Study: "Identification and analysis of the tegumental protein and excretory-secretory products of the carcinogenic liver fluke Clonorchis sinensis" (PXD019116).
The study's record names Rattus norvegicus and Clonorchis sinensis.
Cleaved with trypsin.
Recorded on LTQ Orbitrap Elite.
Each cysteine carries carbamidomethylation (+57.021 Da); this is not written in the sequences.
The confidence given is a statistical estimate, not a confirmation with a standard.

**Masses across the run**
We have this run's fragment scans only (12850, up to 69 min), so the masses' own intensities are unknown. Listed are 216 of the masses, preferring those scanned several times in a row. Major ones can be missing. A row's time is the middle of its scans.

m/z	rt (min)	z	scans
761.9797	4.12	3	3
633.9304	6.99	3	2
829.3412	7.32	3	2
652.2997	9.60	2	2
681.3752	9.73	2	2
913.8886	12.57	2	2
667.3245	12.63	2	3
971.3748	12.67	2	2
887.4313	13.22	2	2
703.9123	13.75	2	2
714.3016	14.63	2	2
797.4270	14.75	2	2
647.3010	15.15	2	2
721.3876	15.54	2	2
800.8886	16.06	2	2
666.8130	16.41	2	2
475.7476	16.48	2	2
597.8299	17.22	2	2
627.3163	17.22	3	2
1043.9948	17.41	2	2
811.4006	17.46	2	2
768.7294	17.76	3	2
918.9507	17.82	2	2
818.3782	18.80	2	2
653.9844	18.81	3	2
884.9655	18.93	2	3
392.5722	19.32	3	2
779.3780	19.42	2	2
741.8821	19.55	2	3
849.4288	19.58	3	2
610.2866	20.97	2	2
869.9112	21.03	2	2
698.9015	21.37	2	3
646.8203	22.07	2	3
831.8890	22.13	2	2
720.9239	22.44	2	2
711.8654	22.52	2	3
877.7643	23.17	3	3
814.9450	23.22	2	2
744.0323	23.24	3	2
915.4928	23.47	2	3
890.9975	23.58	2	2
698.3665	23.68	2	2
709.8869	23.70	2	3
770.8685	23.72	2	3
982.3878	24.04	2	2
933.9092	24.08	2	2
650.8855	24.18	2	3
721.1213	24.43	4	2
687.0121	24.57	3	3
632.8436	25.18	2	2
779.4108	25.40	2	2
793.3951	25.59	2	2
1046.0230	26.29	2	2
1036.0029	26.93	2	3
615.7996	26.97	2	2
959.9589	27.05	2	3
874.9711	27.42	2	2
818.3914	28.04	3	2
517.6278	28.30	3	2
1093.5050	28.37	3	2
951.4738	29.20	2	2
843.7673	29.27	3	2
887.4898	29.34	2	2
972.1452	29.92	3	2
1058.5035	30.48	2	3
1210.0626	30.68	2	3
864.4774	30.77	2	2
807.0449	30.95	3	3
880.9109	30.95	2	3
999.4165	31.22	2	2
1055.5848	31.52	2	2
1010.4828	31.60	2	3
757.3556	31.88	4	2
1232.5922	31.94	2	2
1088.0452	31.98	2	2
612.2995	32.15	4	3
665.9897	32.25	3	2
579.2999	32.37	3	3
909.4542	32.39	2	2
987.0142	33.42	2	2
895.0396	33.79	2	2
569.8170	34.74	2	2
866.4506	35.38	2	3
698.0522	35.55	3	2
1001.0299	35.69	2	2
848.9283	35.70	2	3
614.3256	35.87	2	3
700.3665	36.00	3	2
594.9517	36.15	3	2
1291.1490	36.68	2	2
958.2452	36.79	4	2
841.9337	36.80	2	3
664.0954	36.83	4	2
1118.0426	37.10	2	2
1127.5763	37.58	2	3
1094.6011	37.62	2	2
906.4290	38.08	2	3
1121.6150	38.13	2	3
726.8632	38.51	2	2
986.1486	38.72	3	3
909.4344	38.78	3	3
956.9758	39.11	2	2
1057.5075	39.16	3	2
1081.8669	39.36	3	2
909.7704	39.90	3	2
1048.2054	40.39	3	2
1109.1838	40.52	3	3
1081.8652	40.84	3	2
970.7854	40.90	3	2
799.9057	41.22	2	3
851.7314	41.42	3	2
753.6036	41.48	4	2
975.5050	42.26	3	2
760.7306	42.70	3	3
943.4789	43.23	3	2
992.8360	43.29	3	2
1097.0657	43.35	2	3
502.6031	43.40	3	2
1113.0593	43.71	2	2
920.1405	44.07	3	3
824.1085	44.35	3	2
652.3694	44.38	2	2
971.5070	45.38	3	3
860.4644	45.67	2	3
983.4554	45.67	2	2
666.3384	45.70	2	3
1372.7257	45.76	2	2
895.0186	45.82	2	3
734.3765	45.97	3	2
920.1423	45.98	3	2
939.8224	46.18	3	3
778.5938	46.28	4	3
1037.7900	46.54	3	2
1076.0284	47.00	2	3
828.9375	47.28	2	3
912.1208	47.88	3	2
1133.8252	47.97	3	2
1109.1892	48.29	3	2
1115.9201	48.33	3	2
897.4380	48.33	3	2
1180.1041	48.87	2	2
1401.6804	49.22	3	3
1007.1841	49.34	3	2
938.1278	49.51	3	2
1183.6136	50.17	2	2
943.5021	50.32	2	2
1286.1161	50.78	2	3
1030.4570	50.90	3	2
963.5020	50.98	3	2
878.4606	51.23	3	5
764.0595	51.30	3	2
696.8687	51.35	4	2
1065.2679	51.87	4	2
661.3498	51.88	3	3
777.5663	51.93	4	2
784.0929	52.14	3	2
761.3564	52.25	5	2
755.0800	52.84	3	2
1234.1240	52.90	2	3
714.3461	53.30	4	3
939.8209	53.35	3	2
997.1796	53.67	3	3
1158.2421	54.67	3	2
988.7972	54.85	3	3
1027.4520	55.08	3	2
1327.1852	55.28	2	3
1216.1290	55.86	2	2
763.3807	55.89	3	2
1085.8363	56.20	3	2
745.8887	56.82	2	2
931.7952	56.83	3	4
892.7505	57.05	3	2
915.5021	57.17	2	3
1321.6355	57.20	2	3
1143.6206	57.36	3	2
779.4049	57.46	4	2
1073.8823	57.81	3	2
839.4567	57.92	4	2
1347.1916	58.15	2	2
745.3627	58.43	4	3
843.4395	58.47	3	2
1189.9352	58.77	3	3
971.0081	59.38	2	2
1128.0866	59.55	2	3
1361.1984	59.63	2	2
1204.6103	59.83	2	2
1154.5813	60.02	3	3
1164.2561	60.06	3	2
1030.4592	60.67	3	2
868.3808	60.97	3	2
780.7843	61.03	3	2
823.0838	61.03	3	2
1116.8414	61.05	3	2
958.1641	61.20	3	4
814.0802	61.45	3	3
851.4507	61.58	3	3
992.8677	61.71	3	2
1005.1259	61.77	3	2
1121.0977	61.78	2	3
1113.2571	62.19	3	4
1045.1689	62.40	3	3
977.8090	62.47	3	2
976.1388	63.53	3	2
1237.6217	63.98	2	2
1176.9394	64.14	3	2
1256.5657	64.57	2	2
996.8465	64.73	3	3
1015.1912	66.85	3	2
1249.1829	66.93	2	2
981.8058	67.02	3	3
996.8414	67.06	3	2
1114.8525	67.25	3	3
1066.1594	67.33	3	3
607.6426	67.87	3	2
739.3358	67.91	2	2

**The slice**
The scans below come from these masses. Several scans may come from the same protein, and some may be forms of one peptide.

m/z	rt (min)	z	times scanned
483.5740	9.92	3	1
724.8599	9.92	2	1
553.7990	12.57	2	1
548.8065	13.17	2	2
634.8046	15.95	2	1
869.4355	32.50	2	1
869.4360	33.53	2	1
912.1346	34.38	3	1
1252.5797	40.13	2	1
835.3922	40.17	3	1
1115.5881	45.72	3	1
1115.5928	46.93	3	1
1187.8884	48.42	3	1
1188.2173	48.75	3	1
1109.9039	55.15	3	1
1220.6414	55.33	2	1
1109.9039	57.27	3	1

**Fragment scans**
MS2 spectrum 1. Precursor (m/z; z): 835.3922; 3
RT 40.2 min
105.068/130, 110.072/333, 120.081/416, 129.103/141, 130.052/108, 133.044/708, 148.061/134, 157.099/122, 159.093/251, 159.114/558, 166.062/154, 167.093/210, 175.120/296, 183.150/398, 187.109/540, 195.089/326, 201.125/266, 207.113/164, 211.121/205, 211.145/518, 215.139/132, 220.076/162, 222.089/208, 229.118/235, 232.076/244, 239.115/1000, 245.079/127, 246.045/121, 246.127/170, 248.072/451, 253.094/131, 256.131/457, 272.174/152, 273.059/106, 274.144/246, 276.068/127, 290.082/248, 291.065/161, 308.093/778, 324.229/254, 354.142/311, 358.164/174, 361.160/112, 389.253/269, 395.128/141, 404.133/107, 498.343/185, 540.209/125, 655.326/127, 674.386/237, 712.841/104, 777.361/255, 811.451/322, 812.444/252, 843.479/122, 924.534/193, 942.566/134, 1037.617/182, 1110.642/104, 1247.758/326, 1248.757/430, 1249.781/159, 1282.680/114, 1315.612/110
Peptide matches: {"THDADKDGKLDLDELVACLSCE": "high, 90%"}
Source protein: Calcium binding protein (Q8MUB9)
Fragment annotation:
ion	m/z
y1	148.061
y2	308.093
y3	395.128
b2	239.115
b3	354.142
b5	540.209
b12++	655.326
b13++	712.841
b14++	777.361
y1-H2O	130.052
y2-H2O	290.082
a2	211.121
LDE internal	358.164
Imm-H	110.072
Imm-C(cam)	133.044

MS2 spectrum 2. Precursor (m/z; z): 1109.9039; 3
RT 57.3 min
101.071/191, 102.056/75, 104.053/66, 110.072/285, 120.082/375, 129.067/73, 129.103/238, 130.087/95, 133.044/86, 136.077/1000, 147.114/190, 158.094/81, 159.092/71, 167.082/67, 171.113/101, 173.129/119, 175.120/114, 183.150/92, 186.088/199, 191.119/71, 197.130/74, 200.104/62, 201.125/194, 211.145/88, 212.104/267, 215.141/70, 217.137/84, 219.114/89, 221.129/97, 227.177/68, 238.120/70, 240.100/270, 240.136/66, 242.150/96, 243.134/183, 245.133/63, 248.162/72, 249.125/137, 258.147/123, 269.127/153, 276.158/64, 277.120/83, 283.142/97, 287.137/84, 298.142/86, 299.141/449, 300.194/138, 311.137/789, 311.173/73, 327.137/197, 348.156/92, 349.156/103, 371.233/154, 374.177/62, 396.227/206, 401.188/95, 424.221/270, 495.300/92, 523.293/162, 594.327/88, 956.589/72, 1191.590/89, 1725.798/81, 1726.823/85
Peptide matches: {"(pyro)-QQALVAAAFEAQANAYCPISHFPVGAAVLTTK": "high, 90%"}
Source protein: Cytidine deaminase (CLF_102855, G7YN75)
Fragment annotation:
ion	m/z
y1	147.114
y2	248.162
y10	956.589
b2	240.100
b3	311.137
b4	424.221
b5	523.293
b6	594.327
y1-H2O	129.103
y1-NH3	130.087
a2	212.104
a3	283.142
a4	396.227
GA internal	129.067
AN-CO internal	158.094
VA internal	171.113
IS-CO internal	173.129
PI-CO internal	183.150
AN internal	186.088
AF-CO internal	191.119
PV internal	197.130
QA internal	200.104
IS internal	201.125
PI internal	211.145
LT internal	215.141
AF internal	219.114
VAA internal	242.150
FE-CO internal	249.125
FE internal	277.120
AFE internal	348.156
NAY internal	349.156
Imm-Q	101.071
Imm-E	102.056
Imm-H	110.072
Imm-F	120.082
Imm-C(cam)	133.044
Imm-Y	136.077

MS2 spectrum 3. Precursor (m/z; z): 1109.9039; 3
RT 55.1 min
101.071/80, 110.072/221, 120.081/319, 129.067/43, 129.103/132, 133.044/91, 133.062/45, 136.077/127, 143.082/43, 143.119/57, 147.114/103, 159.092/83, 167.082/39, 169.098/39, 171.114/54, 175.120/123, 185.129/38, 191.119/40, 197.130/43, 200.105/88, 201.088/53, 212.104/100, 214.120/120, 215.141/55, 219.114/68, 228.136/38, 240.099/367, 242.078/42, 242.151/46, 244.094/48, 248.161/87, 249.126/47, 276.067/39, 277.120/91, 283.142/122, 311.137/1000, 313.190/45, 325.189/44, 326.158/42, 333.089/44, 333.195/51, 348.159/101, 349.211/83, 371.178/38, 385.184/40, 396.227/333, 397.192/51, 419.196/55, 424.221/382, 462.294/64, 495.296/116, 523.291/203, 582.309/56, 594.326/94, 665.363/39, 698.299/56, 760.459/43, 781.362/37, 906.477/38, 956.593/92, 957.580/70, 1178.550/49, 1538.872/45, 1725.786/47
Same precursor as scan 2, but 2 min earlier. Recurring here: that scan's b2, b3, b4, b5, b6, y1 and y2.
Peptide matches: {"(pyro)-QQALVAAAFEAQANAYCPISHFPVGAAVLTTK": "high, 90%"}
Source protein: Cytidine deaminase (CLF_102855, G7YN75)
Fragment annotation:
ion	m/z
y1	147.114
y2	248.161
y3	349.211
y4	462.294
y8	760.459
b2	240.099
b3	311.137
b4	424.221
b5	523.291
b6	594.326
b7	665.363
y1-H2O	129.103
a2	212.104
a3	283.142
a4	396.227
a5	495.296
GA internal	129.067
AA internal	143.082
VA-CO internal	143.119
VA internal	171.114
AL internal	185.129
AF-CO internal	191.119
PV internal	197.130
QA internal	200.105
EA internal	201.088
AAA internal	214.120
LT internal	215.141
AF internal	219.114
VGA internal	228.136
VAA internal	242.151
FE-CO internal	249.126
FE internal	277.120
QAL internal	313.190
PVGA internal	325.189
AFE internal	348.159
CPI internal	371.178
AQAN internal	385.184
AAFE internal	419.196
PISHF internal	582.309
Imm-Q	101.071
Imm-H	110.072
Imm-F	120.081
Imm-C(cam)	133.044
Imm-Y	136.077

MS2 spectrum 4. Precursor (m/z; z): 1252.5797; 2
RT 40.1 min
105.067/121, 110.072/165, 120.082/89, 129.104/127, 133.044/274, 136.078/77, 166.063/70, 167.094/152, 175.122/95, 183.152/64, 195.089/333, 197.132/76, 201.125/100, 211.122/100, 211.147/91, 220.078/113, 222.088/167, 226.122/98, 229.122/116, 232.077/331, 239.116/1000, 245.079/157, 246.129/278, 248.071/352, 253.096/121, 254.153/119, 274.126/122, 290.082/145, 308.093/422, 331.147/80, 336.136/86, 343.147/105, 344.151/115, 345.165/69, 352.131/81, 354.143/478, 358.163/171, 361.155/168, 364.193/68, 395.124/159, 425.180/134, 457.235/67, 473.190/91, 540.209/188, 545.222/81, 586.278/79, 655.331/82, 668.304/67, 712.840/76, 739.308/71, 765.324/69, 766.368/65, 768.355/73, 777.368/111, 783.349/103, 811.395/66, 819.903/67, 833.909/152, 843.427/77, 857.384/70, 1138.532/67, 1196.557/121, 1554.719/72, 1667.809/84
The same neutral mass as scan 1, at another charge and at about the same time. Shared peaks include scan 1's b2, b3, b5, b12++, b13++, b14++, y2 and y3.
Peptide matches: {"THDADKDGKLDLDELVACLSCE": "very high, 99%"}
Source protein: Calcium binding protein (Q8MUB9)
Fragment annotation:
ion	m/z
y2	308.093
y3	395.124
b2	239.116
b3	354.143
b4	425.180
b5	540.209
b6	668.304
b11	1196.557
b12++	655.331
b13++	712.840
b14++	777.368
b15++	833.909
y2-H2O	290.082
b3-H2O	336.136
b7-H2O	765.324
b14-H2O++	768.355
a2	211.122
VAC internal	331.147
CLS-H2O internal	343.147
LDE internal	358.163
CLS internal	361.155
LDLD internal	457.235
DLDE internal	473.190
Imm-H	110.072
Imm-C(cam)	133.044

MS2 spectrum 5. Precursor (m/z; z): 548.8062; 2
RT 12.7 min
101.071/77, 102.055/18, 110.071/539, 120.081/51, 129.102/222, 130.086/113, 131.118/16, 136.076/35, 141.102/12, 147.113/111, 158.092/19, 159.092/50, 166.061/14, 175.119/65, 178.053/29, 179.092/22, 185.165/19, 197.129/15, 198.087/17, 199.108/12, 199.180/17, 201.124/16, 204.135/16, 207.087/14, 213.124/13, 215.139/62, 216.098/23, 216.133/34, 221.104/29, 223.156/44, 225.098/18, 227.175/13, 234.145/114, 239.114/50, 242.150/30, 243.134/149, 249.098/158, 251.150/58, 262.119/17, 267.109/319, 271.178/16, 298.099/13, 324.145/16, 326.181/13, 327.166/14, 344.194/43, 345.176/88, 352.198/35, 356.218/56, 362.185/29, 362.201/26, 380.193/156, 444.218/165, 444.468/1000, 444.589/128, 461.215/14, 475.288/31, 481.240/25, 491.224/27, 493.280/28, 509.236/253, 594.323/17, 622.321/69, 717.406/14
Peptide matches: {"(ac)-SHLEIIQSK": "very high, 99%"}
Source protein: Cytidine deaminase (CLF_102855, G7YN75)
Fragment annotation:
ion	m/z
y1	147.113
y2	234.145
y3	362.201
y4	475.288
b2	267.109
b3	380.193
b4	509.236
b5	622.321
y1-H2O	129.102
y1-NH3	130.086
y2-H2O	216.133
y3-H2O	344.194
y3-NH3	345.176
b2-H2O	249.098
b3-H2O	362.185
b4-H2O	491.224
a1	102.055
a2	239.114
a3	352.198
a4	481.240
a5	594.323
QS-H2O internal	198.087
II-CO internal	199.180
LE-CO internal	215.139
QS internal	216.098
HL-CO internal	223.156
II internal	227.175
IQ internal	242.150
LE internal	243.134
HL internal	251.150
LEI internal	356.218
HLEI internal	493.280
Imm-Q	101.071
Imm-H	110.071

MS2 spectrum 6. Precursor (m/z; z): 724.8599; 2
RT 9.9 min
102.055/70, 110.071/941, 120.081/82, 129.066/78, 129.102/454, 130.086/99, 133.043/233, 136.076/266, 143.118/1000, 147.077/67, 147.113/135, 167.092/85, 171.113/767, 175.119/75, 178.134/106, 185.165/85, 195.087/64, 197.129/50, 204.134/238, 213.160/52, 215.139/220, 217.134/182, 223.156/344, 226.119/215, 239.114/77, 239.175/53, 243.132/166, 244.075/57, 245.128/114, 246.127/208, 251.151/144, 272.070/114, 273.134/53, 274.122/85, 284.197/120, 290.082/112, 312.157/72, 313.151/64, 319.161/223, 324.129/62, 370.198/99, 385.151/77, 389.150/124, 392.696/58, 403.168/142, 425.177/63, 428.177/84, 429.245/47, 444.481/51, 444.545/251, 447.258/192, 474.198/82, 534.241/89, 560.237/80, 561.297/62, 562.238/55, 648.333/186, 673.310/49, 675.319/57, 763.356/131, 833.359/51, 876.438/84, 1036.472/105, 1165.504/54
Peptide matches: {"AVLECLDSNKDGK": "very high, 99%"}
Source protein: Calcium binding protein (Q8MUB9)
Fragment annotation:
ion	m/z
y1	147.113
y2	204.134
y3	319.161
y4	447.258
y5	561.297
y6	648.333
y7	763.356
y8	876.438
y9	1036.472
y10	1165.504
b2	171.113
b3	284.197
y1-H2O	129.102
y1-NH3	130.086
y4-H2O	429.245
a2	143.118
LEC-H2O internal	385.151
CLD internal	389.150
LEC internal	403.168
Imm-E	102.055
Imm-C(cam)	133.043

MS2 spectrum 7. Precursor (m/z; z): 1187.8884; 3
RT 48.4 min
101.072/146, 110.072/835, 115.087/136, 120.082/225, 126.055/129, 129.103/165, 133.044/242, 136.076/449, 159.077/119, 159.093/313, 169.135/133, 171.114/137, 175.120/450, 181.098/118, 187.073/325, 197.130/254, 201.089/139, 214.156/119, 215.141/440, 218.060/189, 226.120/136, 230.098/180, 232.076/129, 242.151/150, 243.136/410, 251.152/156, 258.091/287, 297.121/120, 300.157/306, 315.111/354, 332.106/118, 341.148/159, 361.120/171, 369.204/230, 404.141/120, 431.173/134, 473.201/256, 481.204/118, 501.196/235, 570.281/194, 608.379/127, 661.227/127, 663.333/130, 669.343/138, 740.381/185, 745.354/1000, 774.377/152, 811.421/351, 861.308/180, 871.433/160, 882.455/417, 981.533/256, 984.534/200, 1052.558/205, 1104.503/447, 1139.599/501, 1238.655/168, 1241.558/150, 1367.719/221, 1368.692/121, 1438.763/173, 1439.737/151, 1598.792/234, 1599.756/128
Peptide matches: {"GEIYAGCNVENAALPCGWCAEVSAVAAAVSNGHR picked at isotope +1": "moderate, 65%", "GEIYAGCN(deam)VENAALPCGWCAEVSAVAAAVSNGHR": "very low, 15%", "GEIYAGCNVEN(deam)AALPCGWCAEVSAVAAAVSNGHR": "very low, 10%"}
The 1 Da shift has two readings: isotope or deamidation.
Source protein: Cytidine deaminase (CLF_102855, G7YN75)
Fragment annotation for the first candidate:
ion	m/z
y1	175.120
y3	369.204
y5	570.281
y6	669.343
y7	740.381
y8	811.421
y9	882.455
y10	981.533
y11	1052.558
y12	1139.599
y13	1238.655
y14	1367.719
y15	1438.763
y16	1598.792
b2	187.073
b3	300.157
a2	159.077
AV internal	171.114
AE internal	201.089
EI-CO internal	215.141
GC internal	218.060
PC-CO internal	230.098
CA internal	232.076
AVA internal	242.151
EI internal	243.136
PC internal	258.091
GCN internal	332.106
CAE internal	361.120
CGW internal	404.141
GCNV internal	431.173
PCGW internal	501.196
PCGWC internal	661.227
Imm-H	110.072
Imm-C(cam)	133.044
Imm-Y	136.076
Imm-W	159.093

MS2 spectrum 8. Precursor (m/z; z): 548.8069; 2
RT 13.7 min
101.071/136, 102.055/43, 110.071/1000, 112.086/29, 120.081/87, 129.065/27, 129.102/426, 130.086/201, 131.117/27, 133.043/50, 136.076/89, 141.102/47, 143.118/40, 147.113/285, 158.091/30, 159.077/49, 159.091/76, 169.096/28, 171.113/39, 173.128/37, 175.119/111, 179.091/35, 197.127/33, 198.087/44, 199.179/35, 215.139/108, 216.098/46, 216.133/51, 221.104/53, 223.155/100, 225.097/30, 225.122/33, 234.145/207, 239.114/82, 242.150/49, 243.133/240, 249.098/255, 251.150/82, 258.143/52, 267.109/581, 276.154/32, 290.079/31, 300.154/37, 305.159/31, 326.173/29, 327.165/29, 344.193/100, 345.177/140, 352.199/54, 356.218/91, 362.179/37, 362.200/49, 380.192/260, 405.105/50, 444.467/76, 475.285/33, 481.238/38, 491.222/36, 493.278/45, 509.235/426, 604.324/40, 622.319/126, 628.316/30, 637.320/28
Same precursor as scan 5. Recurring here: that scan's b2, b3, b4, b5, y1, y2, y3 and y4.
Peptide matches: {"(ac)-SHLEIIQSK": "very high, 99%"}
Source protein: Cytidine deaminase (CLF_102855, G7YN75)
Fragment annotation:
ion	m/z
y1	147.113
y2	234.145
y3	362.200
y4	475.285
b2	267.109
b3	380.192
b4	509.235
b5	622.319
y1-H2O	129.102
y1-NH3	130.086
y2-H2O	216.133
y3-H2O	344.193
y3-NH3	345.177
b2-H2O	249.098
b3-H2O	362.179
b4-H2O	491.222
a1	102.055
a2	239.114
a3	352.199
a4	481.238
QS-H2O internal	198.087
LE-CO internal	215.139
QS internal	216.098
HL-CO internal	223.155
LE-H2O internal	225.122
IQ internal	242.150
LE internal	243.133
HL internal	251.150
LEI internal	356.218
HLEI internal	493.278
Imm-Q	101.071
Imm-H	110.071

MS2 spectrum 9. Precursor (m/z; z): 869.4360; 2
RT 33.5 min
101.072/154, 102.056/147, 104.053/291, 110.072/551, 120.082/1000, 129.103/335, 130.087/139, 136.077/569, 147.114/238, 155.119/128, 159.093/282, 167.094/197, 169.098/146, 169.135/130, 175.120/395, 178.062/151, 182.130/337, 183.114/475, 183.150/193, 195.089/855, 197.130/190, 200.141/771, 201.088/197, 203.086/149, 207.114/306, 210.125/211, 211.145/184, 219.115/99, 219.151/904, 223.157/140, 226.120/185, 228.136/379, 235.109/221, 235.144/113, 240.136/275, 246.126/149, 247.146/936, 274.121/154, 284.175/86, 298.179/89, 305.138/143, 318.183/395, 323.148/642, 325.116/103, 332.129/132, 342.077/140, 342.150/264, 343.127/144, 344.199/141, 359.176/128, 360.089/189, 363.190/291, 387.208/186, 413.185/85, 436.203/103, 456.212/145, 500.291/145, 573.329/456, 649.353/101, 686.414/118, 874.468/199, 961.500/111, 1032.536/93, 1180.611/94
Peptide matches: {"QVMAEFASPGAPVFMR": "high, 90%"}
Source protein: Cytidine deaminase (CLF_102855, G7YN75)
Fragment annotation:
ion	m/z
y1	175.120
y5	649.353
y8	874.468
y9	961.500
y10	1032.536
b2	228.136
b3	359.176
y3-NH3	436.203
b2-H2O	210.125
b3-NH3	342.150
b4-NH3	413.185
a1	101.072
a2	200.141
PGA internal	226.120
MAE internal	332.129
PVF internal	344.199
Imm-E	102.056
Imm-M	104.053
Imm-F	120.082

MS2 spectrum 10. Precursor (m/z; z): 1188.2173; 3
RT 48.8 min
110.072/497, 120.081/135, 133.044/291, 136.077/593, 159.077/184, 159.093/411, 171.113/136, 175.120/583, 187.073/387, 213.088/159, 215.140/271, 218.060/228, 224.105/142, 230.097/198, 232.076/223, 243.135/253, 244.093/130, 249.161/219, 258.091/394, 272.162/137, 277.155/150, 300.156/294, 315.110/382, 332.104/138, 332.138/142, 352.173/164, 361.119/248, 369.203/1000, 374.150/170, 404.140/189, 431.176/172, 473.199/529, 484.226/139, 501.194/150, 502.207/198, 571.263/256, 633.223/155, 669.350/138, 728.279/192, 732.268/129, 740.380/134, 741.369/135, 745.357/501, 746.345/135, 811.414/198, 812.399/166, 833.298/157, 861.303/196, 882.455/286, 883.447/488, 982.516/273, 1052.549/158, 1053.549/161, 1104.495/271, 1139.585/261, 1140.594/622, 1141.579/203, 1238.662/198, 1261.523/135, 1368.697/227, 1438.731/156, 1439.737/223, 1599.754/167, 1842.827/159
Peptide matches: {"GEIYAGCNVENAALPCGWCAEVSAVAAAVSN(deam)GHR picked at isotope +1": "high, 90%"}
Source protein: Cytidine deaminase (CLF_102855, G7YN75)
Fragment annotation:
ion	m/z
y1	175.120
y3	369.203
y4	484.226
y5	571.263
y7	741.369
y8	812.399
y9	883.447
y10	982.516
y11	1053.549
y12	1140.594
y14	1368.697
y15	1439.737
y16	1599.754
b2	187.073
b3	300.156
y3-NH3	352.173
b12-NH3	1261.523
a2	159.077
a3	272.162
AV internal	171.113
EI-CO internal	215.140
GC internal	218.060
PC-CO internal	230.097
CA internal	232.076
EI internal	243.135
EN internal	244.093
IY-CO internal	249.161
PC internal	258.091
IY internal	277.155
GCN internal	332.104
CAE internal	361.119
CNV internal	374.150
CGW internal	404.140
GCNV internal	431.176
PCGW internal	501.194
PCGWCA internal	732.268
Imm-H	110.072
Imm-C(cam)	133.044
Imm-Y	136.077
Imm-W	159.093

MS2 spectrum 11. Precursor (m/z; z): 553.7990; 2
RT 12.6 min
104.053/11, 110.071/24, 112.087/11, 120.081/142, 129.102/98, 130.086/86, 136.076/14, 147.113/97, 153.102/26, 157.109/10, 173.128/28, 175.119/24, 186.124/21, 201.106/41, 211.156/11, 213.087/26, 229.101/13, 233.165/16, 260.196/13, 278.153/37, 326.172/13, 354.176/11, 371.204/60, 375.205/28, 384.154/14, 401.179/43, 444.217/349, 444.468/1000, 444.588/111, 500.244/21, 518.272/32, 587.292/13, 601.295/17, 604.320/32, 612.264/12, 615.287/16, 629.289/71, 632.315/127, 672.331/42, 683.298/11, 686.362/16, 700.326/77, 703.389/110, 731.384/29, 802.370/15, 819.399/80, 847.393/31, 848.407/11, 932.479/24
Peptide matches: {"REDVEAFIK": "very high, 99%"}
Source protein: Calcium binding protein (Q8MUB9)
Fragment annotation:
ion	m/z
y1	147.113
y2	260.196
b3	401.179
b4	500.244
b5	629.289
b6	700.326
b7	847.393
y1-H2O	129.102
y1-NH3	130.086
y8-H2O	932.479
b3-NH3	384.154
b5-NH3	612.264
b6-NH3	683.298
a5	601.295
a6	672.331
a7	819.399
Imm-R-NH3	112.087
Imm-F	120.081

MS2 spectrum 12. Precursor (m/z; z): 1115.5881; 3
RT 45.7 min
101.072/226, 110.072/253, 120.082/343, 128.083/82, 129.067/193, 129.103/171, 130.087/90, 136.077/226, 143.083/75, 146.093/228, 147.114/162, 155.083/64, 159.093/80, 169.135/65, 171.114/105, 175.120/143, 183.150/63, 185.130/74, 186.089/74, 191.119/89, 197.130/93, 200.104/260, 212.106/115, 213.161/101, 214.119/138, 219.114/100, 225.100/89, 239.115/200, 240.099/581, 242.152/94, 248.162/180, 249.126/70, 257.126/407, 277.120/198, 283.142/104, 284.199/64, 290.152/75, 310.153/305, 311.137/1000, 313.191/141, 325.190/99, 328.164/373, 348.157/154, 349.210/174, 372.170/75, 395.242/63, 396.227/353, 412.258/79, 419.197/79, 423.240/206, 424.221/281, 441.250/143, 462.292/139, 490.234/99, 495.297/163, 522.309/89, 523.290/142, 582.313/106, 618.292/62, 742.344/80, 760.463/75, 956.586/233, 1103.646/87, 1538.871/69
Compared with scan 2, this peptide measures about 17.05 Da heavier. Recurring here: scan 2's y1, y2 and y10.
Peptide matches: {"QQALVAAAFEAQANAYCPISHFPVGAAVLTTK": "high, 90%"}
Source protein: Cytidine deaminase (CLF_102855, G7YN75)
Fragment annotation:
ion	m/z
y1	147.114
y2	248.162
y3	349.210
y4	462.292
y8	760.463
y10	956.586
y11	1103.646
b2	257.126
b3	328.164
b4	441.250
y1-H2O	129.103
y1-NH3	130.087
b2-H2O	239.115
b2-NH3	240.099
b3-H2O	310.153
b3-NH3	311.137
b4-H2O	423.240
b4-NH3	424.221
b5-H2O	522.309
b5-NH3	523.290
a1	101.072
GA internal	129.067
AA internal	143.083
PV-CO internal	169.135
VA internal	171.114
AL internal	185.130
AN internal	186.089
AF-CO internal	191.119
PV internal	197.130
QA internal	200.104
LV internal	213.161
AAA internal	214.119
AF internal	219.114
SH internal	225.100
VAA internal	242.152
FE-CO internal	249.126
FE internal	277.120
ALV internal	284.199
AAF internal	290.152
QAL internal	313.191
PVGA internal	325.190
AFE internal	348.157
SHF internal	372.170
PVGAA internal	396.227
QALV internal	412.258
AAFE internal	419.197
PVGAAV internal	495.297
Imm-H	110.072
Imm-F	120.082
Imm-Y	136.077

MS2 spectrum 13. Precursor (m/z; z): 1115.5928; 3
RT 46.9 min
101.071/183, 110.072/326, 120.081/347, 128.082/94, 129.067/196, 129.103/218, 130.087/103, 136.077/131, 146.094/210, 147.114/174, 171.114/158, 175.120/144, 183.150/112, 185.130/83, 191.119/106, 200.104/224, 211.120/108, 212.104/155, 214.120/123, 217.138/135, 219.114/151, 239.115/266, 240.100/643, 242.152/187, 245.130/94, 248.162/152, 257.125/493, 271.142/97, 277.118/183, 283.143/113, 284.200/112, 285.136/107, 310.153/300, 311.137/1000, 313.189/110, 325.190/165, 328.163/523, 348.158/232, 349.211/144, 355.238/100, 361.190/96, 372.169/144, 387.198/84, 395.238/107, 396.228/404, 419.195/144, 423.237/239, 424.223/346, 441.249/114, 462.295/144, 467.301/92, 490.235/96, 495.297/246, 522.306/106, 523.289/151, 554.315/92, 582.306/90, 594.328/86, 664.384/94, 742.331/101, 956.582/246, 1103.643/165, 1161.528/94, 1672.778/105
Same precursor as scan 12. Shared peaks include scan 12's b3, b4, y1, y2, y3, y4, y10 and y11.
Peptide matches: {"QQALVAAAFEAQANAYCPISHFPVGAAVLTTK": "high, 90%"}
Source protein: Cytidine deaminase (CLF_102855, G7YN75)
Fragment annotation:
ion	m/z
y1	147.114
y2	248.162
y3	349.211
y4	462.295
y10	956.582
y11	1103.643
y13++	664.384
b2	257.125
b3	328.163
b4	441.249
y1-H2O	129.103
y1-NH3	130.087
b2-H2O	239.115
b2-NH3	240.100
b3-H2O	310.153
b3-NH3	311.137
b4-H2O	423.237
b4-NH3	424.223
b5-H2O	522.306
b5-NH3	523.289
b6-NH3	594.328
a1	101.071
GA internal	129.067
VA internal	171.114
AL internal	185.130
AF-CO internal	191.119
QA internal	200.104
AAA internal	214.120
AF internal	219.114
VAA internal	242.152
FP internal	245.130
AQA internal	271.142
FE internal	277.118
ALV internal	284.200
HF internal	285.136
QAL internal	313.189
PVGA internal	325.190
AFE internal	348.158
ALVA internal	355.238
AAAF internal	361.190
SHF internal	372.169
PVGAA internal	396.228
AAFE internal	419.195
PVGAAV internal	495.297
PISHF internal	582.306
Imm-H	110.072
Imm-F	120.081
Imm-Y	136.077

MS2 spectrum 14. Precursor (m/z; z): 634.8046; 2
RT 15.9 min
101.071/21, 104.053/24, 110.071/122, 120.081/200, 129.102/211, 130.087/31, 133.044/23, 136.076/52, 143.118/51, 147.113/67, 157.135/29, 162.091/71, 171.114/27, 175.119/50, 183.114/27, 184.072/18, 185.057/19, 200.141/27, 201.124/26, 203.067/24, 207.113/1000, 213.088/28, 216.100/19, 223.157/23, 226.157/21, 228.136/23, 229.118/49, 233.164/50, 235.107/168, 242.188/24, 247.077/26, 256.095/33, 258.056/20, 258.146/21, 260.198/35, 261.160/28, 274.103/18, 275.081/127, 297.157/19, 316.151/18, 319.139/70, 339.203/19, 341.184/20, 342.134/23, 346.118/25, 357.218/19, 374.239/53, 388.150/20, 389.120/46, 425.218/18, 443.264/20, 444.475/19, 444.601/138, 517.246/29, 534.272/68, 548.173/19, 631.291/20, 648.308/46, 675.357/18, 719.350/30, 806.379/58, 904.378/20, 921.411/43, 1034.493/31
Peptide matches: {"SFLDSANCNLK": "very high, 99%"}
Source protein: Calcium binding protein (Q8MUB9)
Fragment annotation:
ion	m/z
y1	147.113
y2	260.198
y3	374.239
y4	534.272
y5	648.308
y6	719.350
y7	806.379
y8	921.411
y9	1034.493
b2	235.107
y1-H2O	129.102
y1-NH3	130.087
y2-H2O	242.188
y3-NH3	357.218
y4-NH3	517.246
y5-NH3	631.291
y5-NH3++	316.151
y8-NH3	904.378
a2	207.113
DS-H2O internal	185.057
NL-CO internal	200.141
LD-CO internal	201.124
DS internal	203.067
NL internal	228.136
LD internal	229.118
FL-CO internal	233.164
DSA-H2O internal	256.095
FL internal	261.160
DSA internal	274.103
NC internal	275.081
ANC internal	346.118
NCN internal	389.120
Imm-F	120.081
Imm-C(cam)	133.044

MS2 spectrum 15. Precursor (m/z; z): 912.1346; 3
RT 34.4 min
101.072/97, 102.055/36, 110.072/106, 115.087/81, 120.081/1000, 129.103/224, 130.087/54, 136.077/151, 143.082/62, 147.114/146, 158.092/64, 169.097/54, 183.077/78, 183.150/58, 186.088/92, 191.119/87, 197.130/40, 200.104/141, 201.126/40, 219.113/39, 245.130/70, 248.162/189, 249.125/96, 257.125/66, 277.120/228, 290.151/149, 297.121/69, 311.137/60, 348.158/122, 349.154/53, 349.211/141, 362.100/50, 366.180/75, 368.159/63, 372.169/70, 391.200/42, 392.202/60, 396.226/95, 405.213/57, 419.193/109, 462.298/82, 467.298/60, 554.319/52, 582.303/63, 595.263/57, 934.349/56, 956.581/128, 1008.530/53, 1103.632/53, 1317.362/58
Relative to scan 12, the neutral mass is about 610.36 Da lighter. Shared peaks include scan 12's y1, y2, y3, y4 and y10.
Peptide matches: {"AAFEAQANAYCPISHFPVGAAVLTTK": "high, 90%"}
Source protein: Cytidine deaminase (CLF_102855, G7YN75)
Fragment annotation:
ion	m/z
y1	147.114
y2	248.162
y3	349.211
y4	462.298
y10	956.581
b2	143.082
b3	290.151
b4	419.193
y1-H2O	129.103
y1-NH3	130.087
a2	115.087
a4	391.200
AN-CO internal	158.092
AN internal	186.088
AF-CO internal	191.119
PV internal	197.130
AQ internal	200.104
IS internal	201.126
AF internal	219.113
FP internal	245.130
FE-CO internal	249.125
ANA internal	257.125
FE internal	277.120
AFE internal	348.158
NAY internal	349.154
SHF internal	372.169
PVGAA internal	396.226
PISHF internal	582.303
Imm-Q	101.072
Imm-E	102.055
Imm-H	110.072
Imm-F	120.081
Imm-Y	136.077

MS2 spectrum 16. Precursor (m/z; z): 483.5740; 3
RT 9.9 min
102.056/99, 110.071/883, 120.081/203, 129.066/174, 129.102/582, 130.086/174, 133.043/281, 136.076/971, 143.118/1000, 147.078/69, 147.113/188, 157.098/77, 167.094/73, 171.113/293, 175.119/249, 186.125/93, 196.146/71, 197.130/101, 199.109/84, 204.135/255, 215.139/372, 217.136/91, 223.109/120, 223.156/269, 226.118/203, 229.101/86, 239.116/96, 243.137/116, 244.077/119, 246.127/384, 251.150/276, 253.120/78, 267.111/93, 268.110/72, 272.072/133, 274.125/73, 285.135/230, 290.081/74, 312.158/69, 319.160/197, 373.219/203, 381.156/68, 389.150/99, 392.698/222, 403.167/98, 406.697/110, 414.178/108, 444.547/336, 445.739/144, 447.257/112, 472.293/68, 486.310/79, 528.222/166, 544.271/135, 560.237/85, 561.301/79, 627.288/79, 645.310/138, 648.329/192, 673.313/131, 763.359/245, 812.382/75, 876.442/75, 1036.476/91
The same neutral mass as scan 6, in a different charge state and at about the same time. The peaks in common include that scan's y2, y3, y4, y5, y6, y7, y8 and y9.
Peptide matches: {"AVLECLDSNKDGK": "very high, 99%"}
Source protein: Calcium binding protein (Q8MUB9)
Fragment annotation:
ion	m/z
y1	147.113
y2	204.135
y3	319.160
y4	447.257
y5	561.301
y6	648.329
y7	763.359
y8	876.442
y9	1036.476
b2	171.113
y1-H2O	129.102
y1-NH3	130.086
y2-H2O	186.125
y5-NH3	544.271
a2	143.118
CLD internal	389.150
LEC internal	403.167
Imm-E	102.056
Imm-C(cam)	133.043

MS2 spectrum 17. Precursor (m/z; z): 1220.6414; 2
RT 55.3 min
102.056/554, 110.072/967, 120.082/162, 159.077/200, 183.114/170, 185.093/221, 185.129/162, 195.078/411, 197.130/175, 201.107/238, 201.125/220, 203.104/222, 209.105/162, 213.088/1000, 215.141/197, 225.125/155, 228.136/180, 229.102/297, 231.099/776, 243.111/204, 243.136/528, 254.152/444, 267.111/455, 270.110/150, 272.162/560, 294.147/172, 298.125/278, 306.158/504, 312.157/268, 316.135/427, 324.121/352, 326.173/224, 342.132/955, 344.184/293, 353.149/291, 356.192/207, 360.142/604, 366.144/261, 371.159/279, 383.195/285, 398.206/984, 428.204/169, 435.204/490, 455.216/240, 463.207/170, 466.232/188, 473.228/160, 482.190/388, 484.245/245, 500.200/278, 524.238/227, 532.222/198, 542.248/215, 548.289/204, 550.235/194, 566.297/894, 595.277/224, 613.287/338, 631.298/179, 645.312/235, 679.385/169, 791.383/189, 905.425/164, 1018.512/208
Peptide matches: {"ETELSALLPMSFSLQNLPAHEL": "high, 90%"}
Source protein: Cytidine deaminase (CLF_102855, G7YN75)
Fragment annotation:
ion	m/z
y3	398.206
y5	566.297
y6	679.385
b2	231.099
b3	360.142
b4	473.228
b6	631.298
y2-H2O	243.136
y5-H2O	548.289
b2-H2O	213.088
b3-H2O	342.132
b4-H2O	455.216
b5-H2O	542.248
b6-H2O	613.287
a1	102.056
a2	203.104
SA internal	159.077
LS-H2O internal	183.114
AL internal	185.129
PM-CO internal	201.107
LS internal	201.125
AH internal	209.105
NL internal	228.136
PM internal	229.102
QN internal	243.111
LSA-H2O internal	254.152
HE internal	267.111
LSA internal	272.162
PMS-H2O internal	298.125
PAH internal	306.158
PMS internal	316.135
TEL-H2O internal	326.173
TEL internal	344.184
LQN internal	356.192
PAHE internal	435.204
PMSF internal	463.207
PMSFS internal	550.235
Imm-H	110.072
Imm-F	120.082

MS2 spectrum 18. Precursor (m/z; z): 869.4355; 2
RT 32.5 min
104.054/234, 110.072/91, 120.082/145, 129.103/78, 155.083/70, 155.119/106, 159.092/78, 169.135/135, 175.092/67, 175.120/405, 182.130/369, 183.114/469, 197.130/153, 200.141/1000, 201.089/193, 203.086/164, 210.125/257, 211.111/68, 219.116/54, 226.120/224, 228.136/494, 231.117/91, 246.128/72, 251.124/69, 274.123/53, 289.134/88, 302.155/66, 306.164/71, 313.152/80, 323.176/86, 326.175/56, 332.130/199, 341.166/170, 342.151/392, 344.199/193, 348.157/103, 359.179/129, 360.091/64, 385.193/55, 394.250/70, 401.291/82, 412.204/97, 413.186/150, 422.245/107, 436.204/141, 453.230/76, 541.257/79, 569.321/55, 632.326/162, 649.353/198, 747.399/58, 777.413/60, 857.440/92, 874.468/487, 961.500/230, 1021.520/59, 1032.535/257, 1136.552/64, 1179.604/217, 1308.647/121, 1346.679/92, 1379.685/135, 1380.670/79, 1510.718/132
The same precursor as scan 9. The peaks in common include scan 9's b2, b3, y1, y5, y8, y9 and y10.
Peptide matches: {"QVMAEFASPGAPVFMR": "very high, 99%"}
Source protein: Cytidine deaminase (CLF_102855, G7YN75)
Fragment annotation:
ion	m/z
y1	175.120
y2	306.164
y3	453.230
y5	649.353
y7	777.413
y8	874.468
y9	961.500
y10	1032.535
y11	1179.604
y12	1308.647
y13	1379.685
y14	1510.718
b2	228.136
b3	359.179
y2-NH3	289.134
y3-NH3	436.204
y5-NH3	632.326
y8-NH3	857.440
b2-H2O	210.125
b2-NH3	211.111
b3-H2O	341.166
b3-NH3	342.151
b4-H2O	412.204
b4-NH3	413.186
a2	200.141
PG internal	155.083
PV-CO internal	169.135
MA-CO internal	175.092
PV internal	197.130
AE internal	201.089
MA internal	203.086
FA internal	219.116
PGA internal	226.120
VM internal	231.117
VMA internal	302.155
ASPG internal	313.152
PGAP internal	323.176
MAE internal	332.130
PVF internal	344.199
AEF internal	348.157
PGAPV internal	422.245
Imm-M	104.054
Imm-F	120.082

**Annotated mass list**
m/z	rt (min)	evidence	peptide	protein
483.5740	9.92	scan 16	AVLECLDSNKDGK	Calcium binding protein (Q8MUB9)
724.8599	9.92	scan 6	AVLECLDSNKDGK	Calcium binding protein (Q8MUB9)
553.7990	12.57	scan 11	REDVEAFIK	Calcium binding protein (Q8MUB9)
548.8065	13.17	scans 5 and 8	(ac)-SHLEIIQSK	Cytidine deaminase (G7YN75)
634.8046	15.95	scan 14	SFLDSANCNLK	Calcium binding protein (Q8MUB9)
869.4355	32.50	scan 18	QVMAEFASPGAPVFMR	Cytidine deaminase (G7YN75)
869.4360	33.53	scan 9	QVMAEFASPGAPVFMR	Cytidine deaminase (G7YN75)
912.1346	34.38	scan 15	AAFEAQANAYCPISHFPVGAAVLTTK	Cytidine deaminase (G7YN75)
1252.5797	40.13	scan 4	THDADKDGKLDLDELVACLSCE	Calcium binding protein (Q8MUB9)
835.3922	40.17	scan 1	THDADKDGKLDLDELVACLSCE	Calcium binding protein (Q8MUB9)
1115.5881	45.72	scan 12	QQALVAAAFEAQANAYCPISHFPVGAAVLTTK	Cytidine deaminase (G7YN75)
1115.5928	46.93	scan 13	QQALVAAAFEAQANAYCPISHFPVGAAVLTTK	Cytidine deaminase (G7YN75)
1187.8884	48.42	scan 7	GEIYAGCNVENAALPCGWCAEVSAVAAAVSNGHR picked at isotope +1 (uncertain)	Cytidine deaminase (G7YN75)
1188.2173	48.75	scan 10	GEIYAGCNVENAALPCGWCAEVSAVAAAVSN(deam)GHR picked at isotope +1	Cytidine deaminase (G7YN75)
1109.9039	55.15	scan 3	(pyro)-QQALVAAAFEAQANAYCPISHFPVGAAVLTTK	Cytidine deaminase (G7YN75)
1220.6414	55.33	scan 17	ETELSALLPMSFSLQNLPAHEL	Cytidine deaminase (G7YN75)
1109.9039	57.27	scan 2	(pyro)-QQALVAAAFEAQANAYCPISHFPVGAAVLTTK	Cytidine deaminase (G7YN75)

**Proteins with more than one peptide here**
- Scans 1, 4, 6, 11, 14 and 16: 4 peptides of Calcium binding protein (Q8MUB9). These scans cover residues 9-21 and 29-70 of its 70 residues.
- Scans 2, 3, 5, 7, 8, 9, 10, 12, 13, 15, 17 and 18: 6 peptides of Cytidine deaminase (CLF_102855, G7YN75). These scans cover residues 2-76, 99-114 and 122-143 of its 143 residues.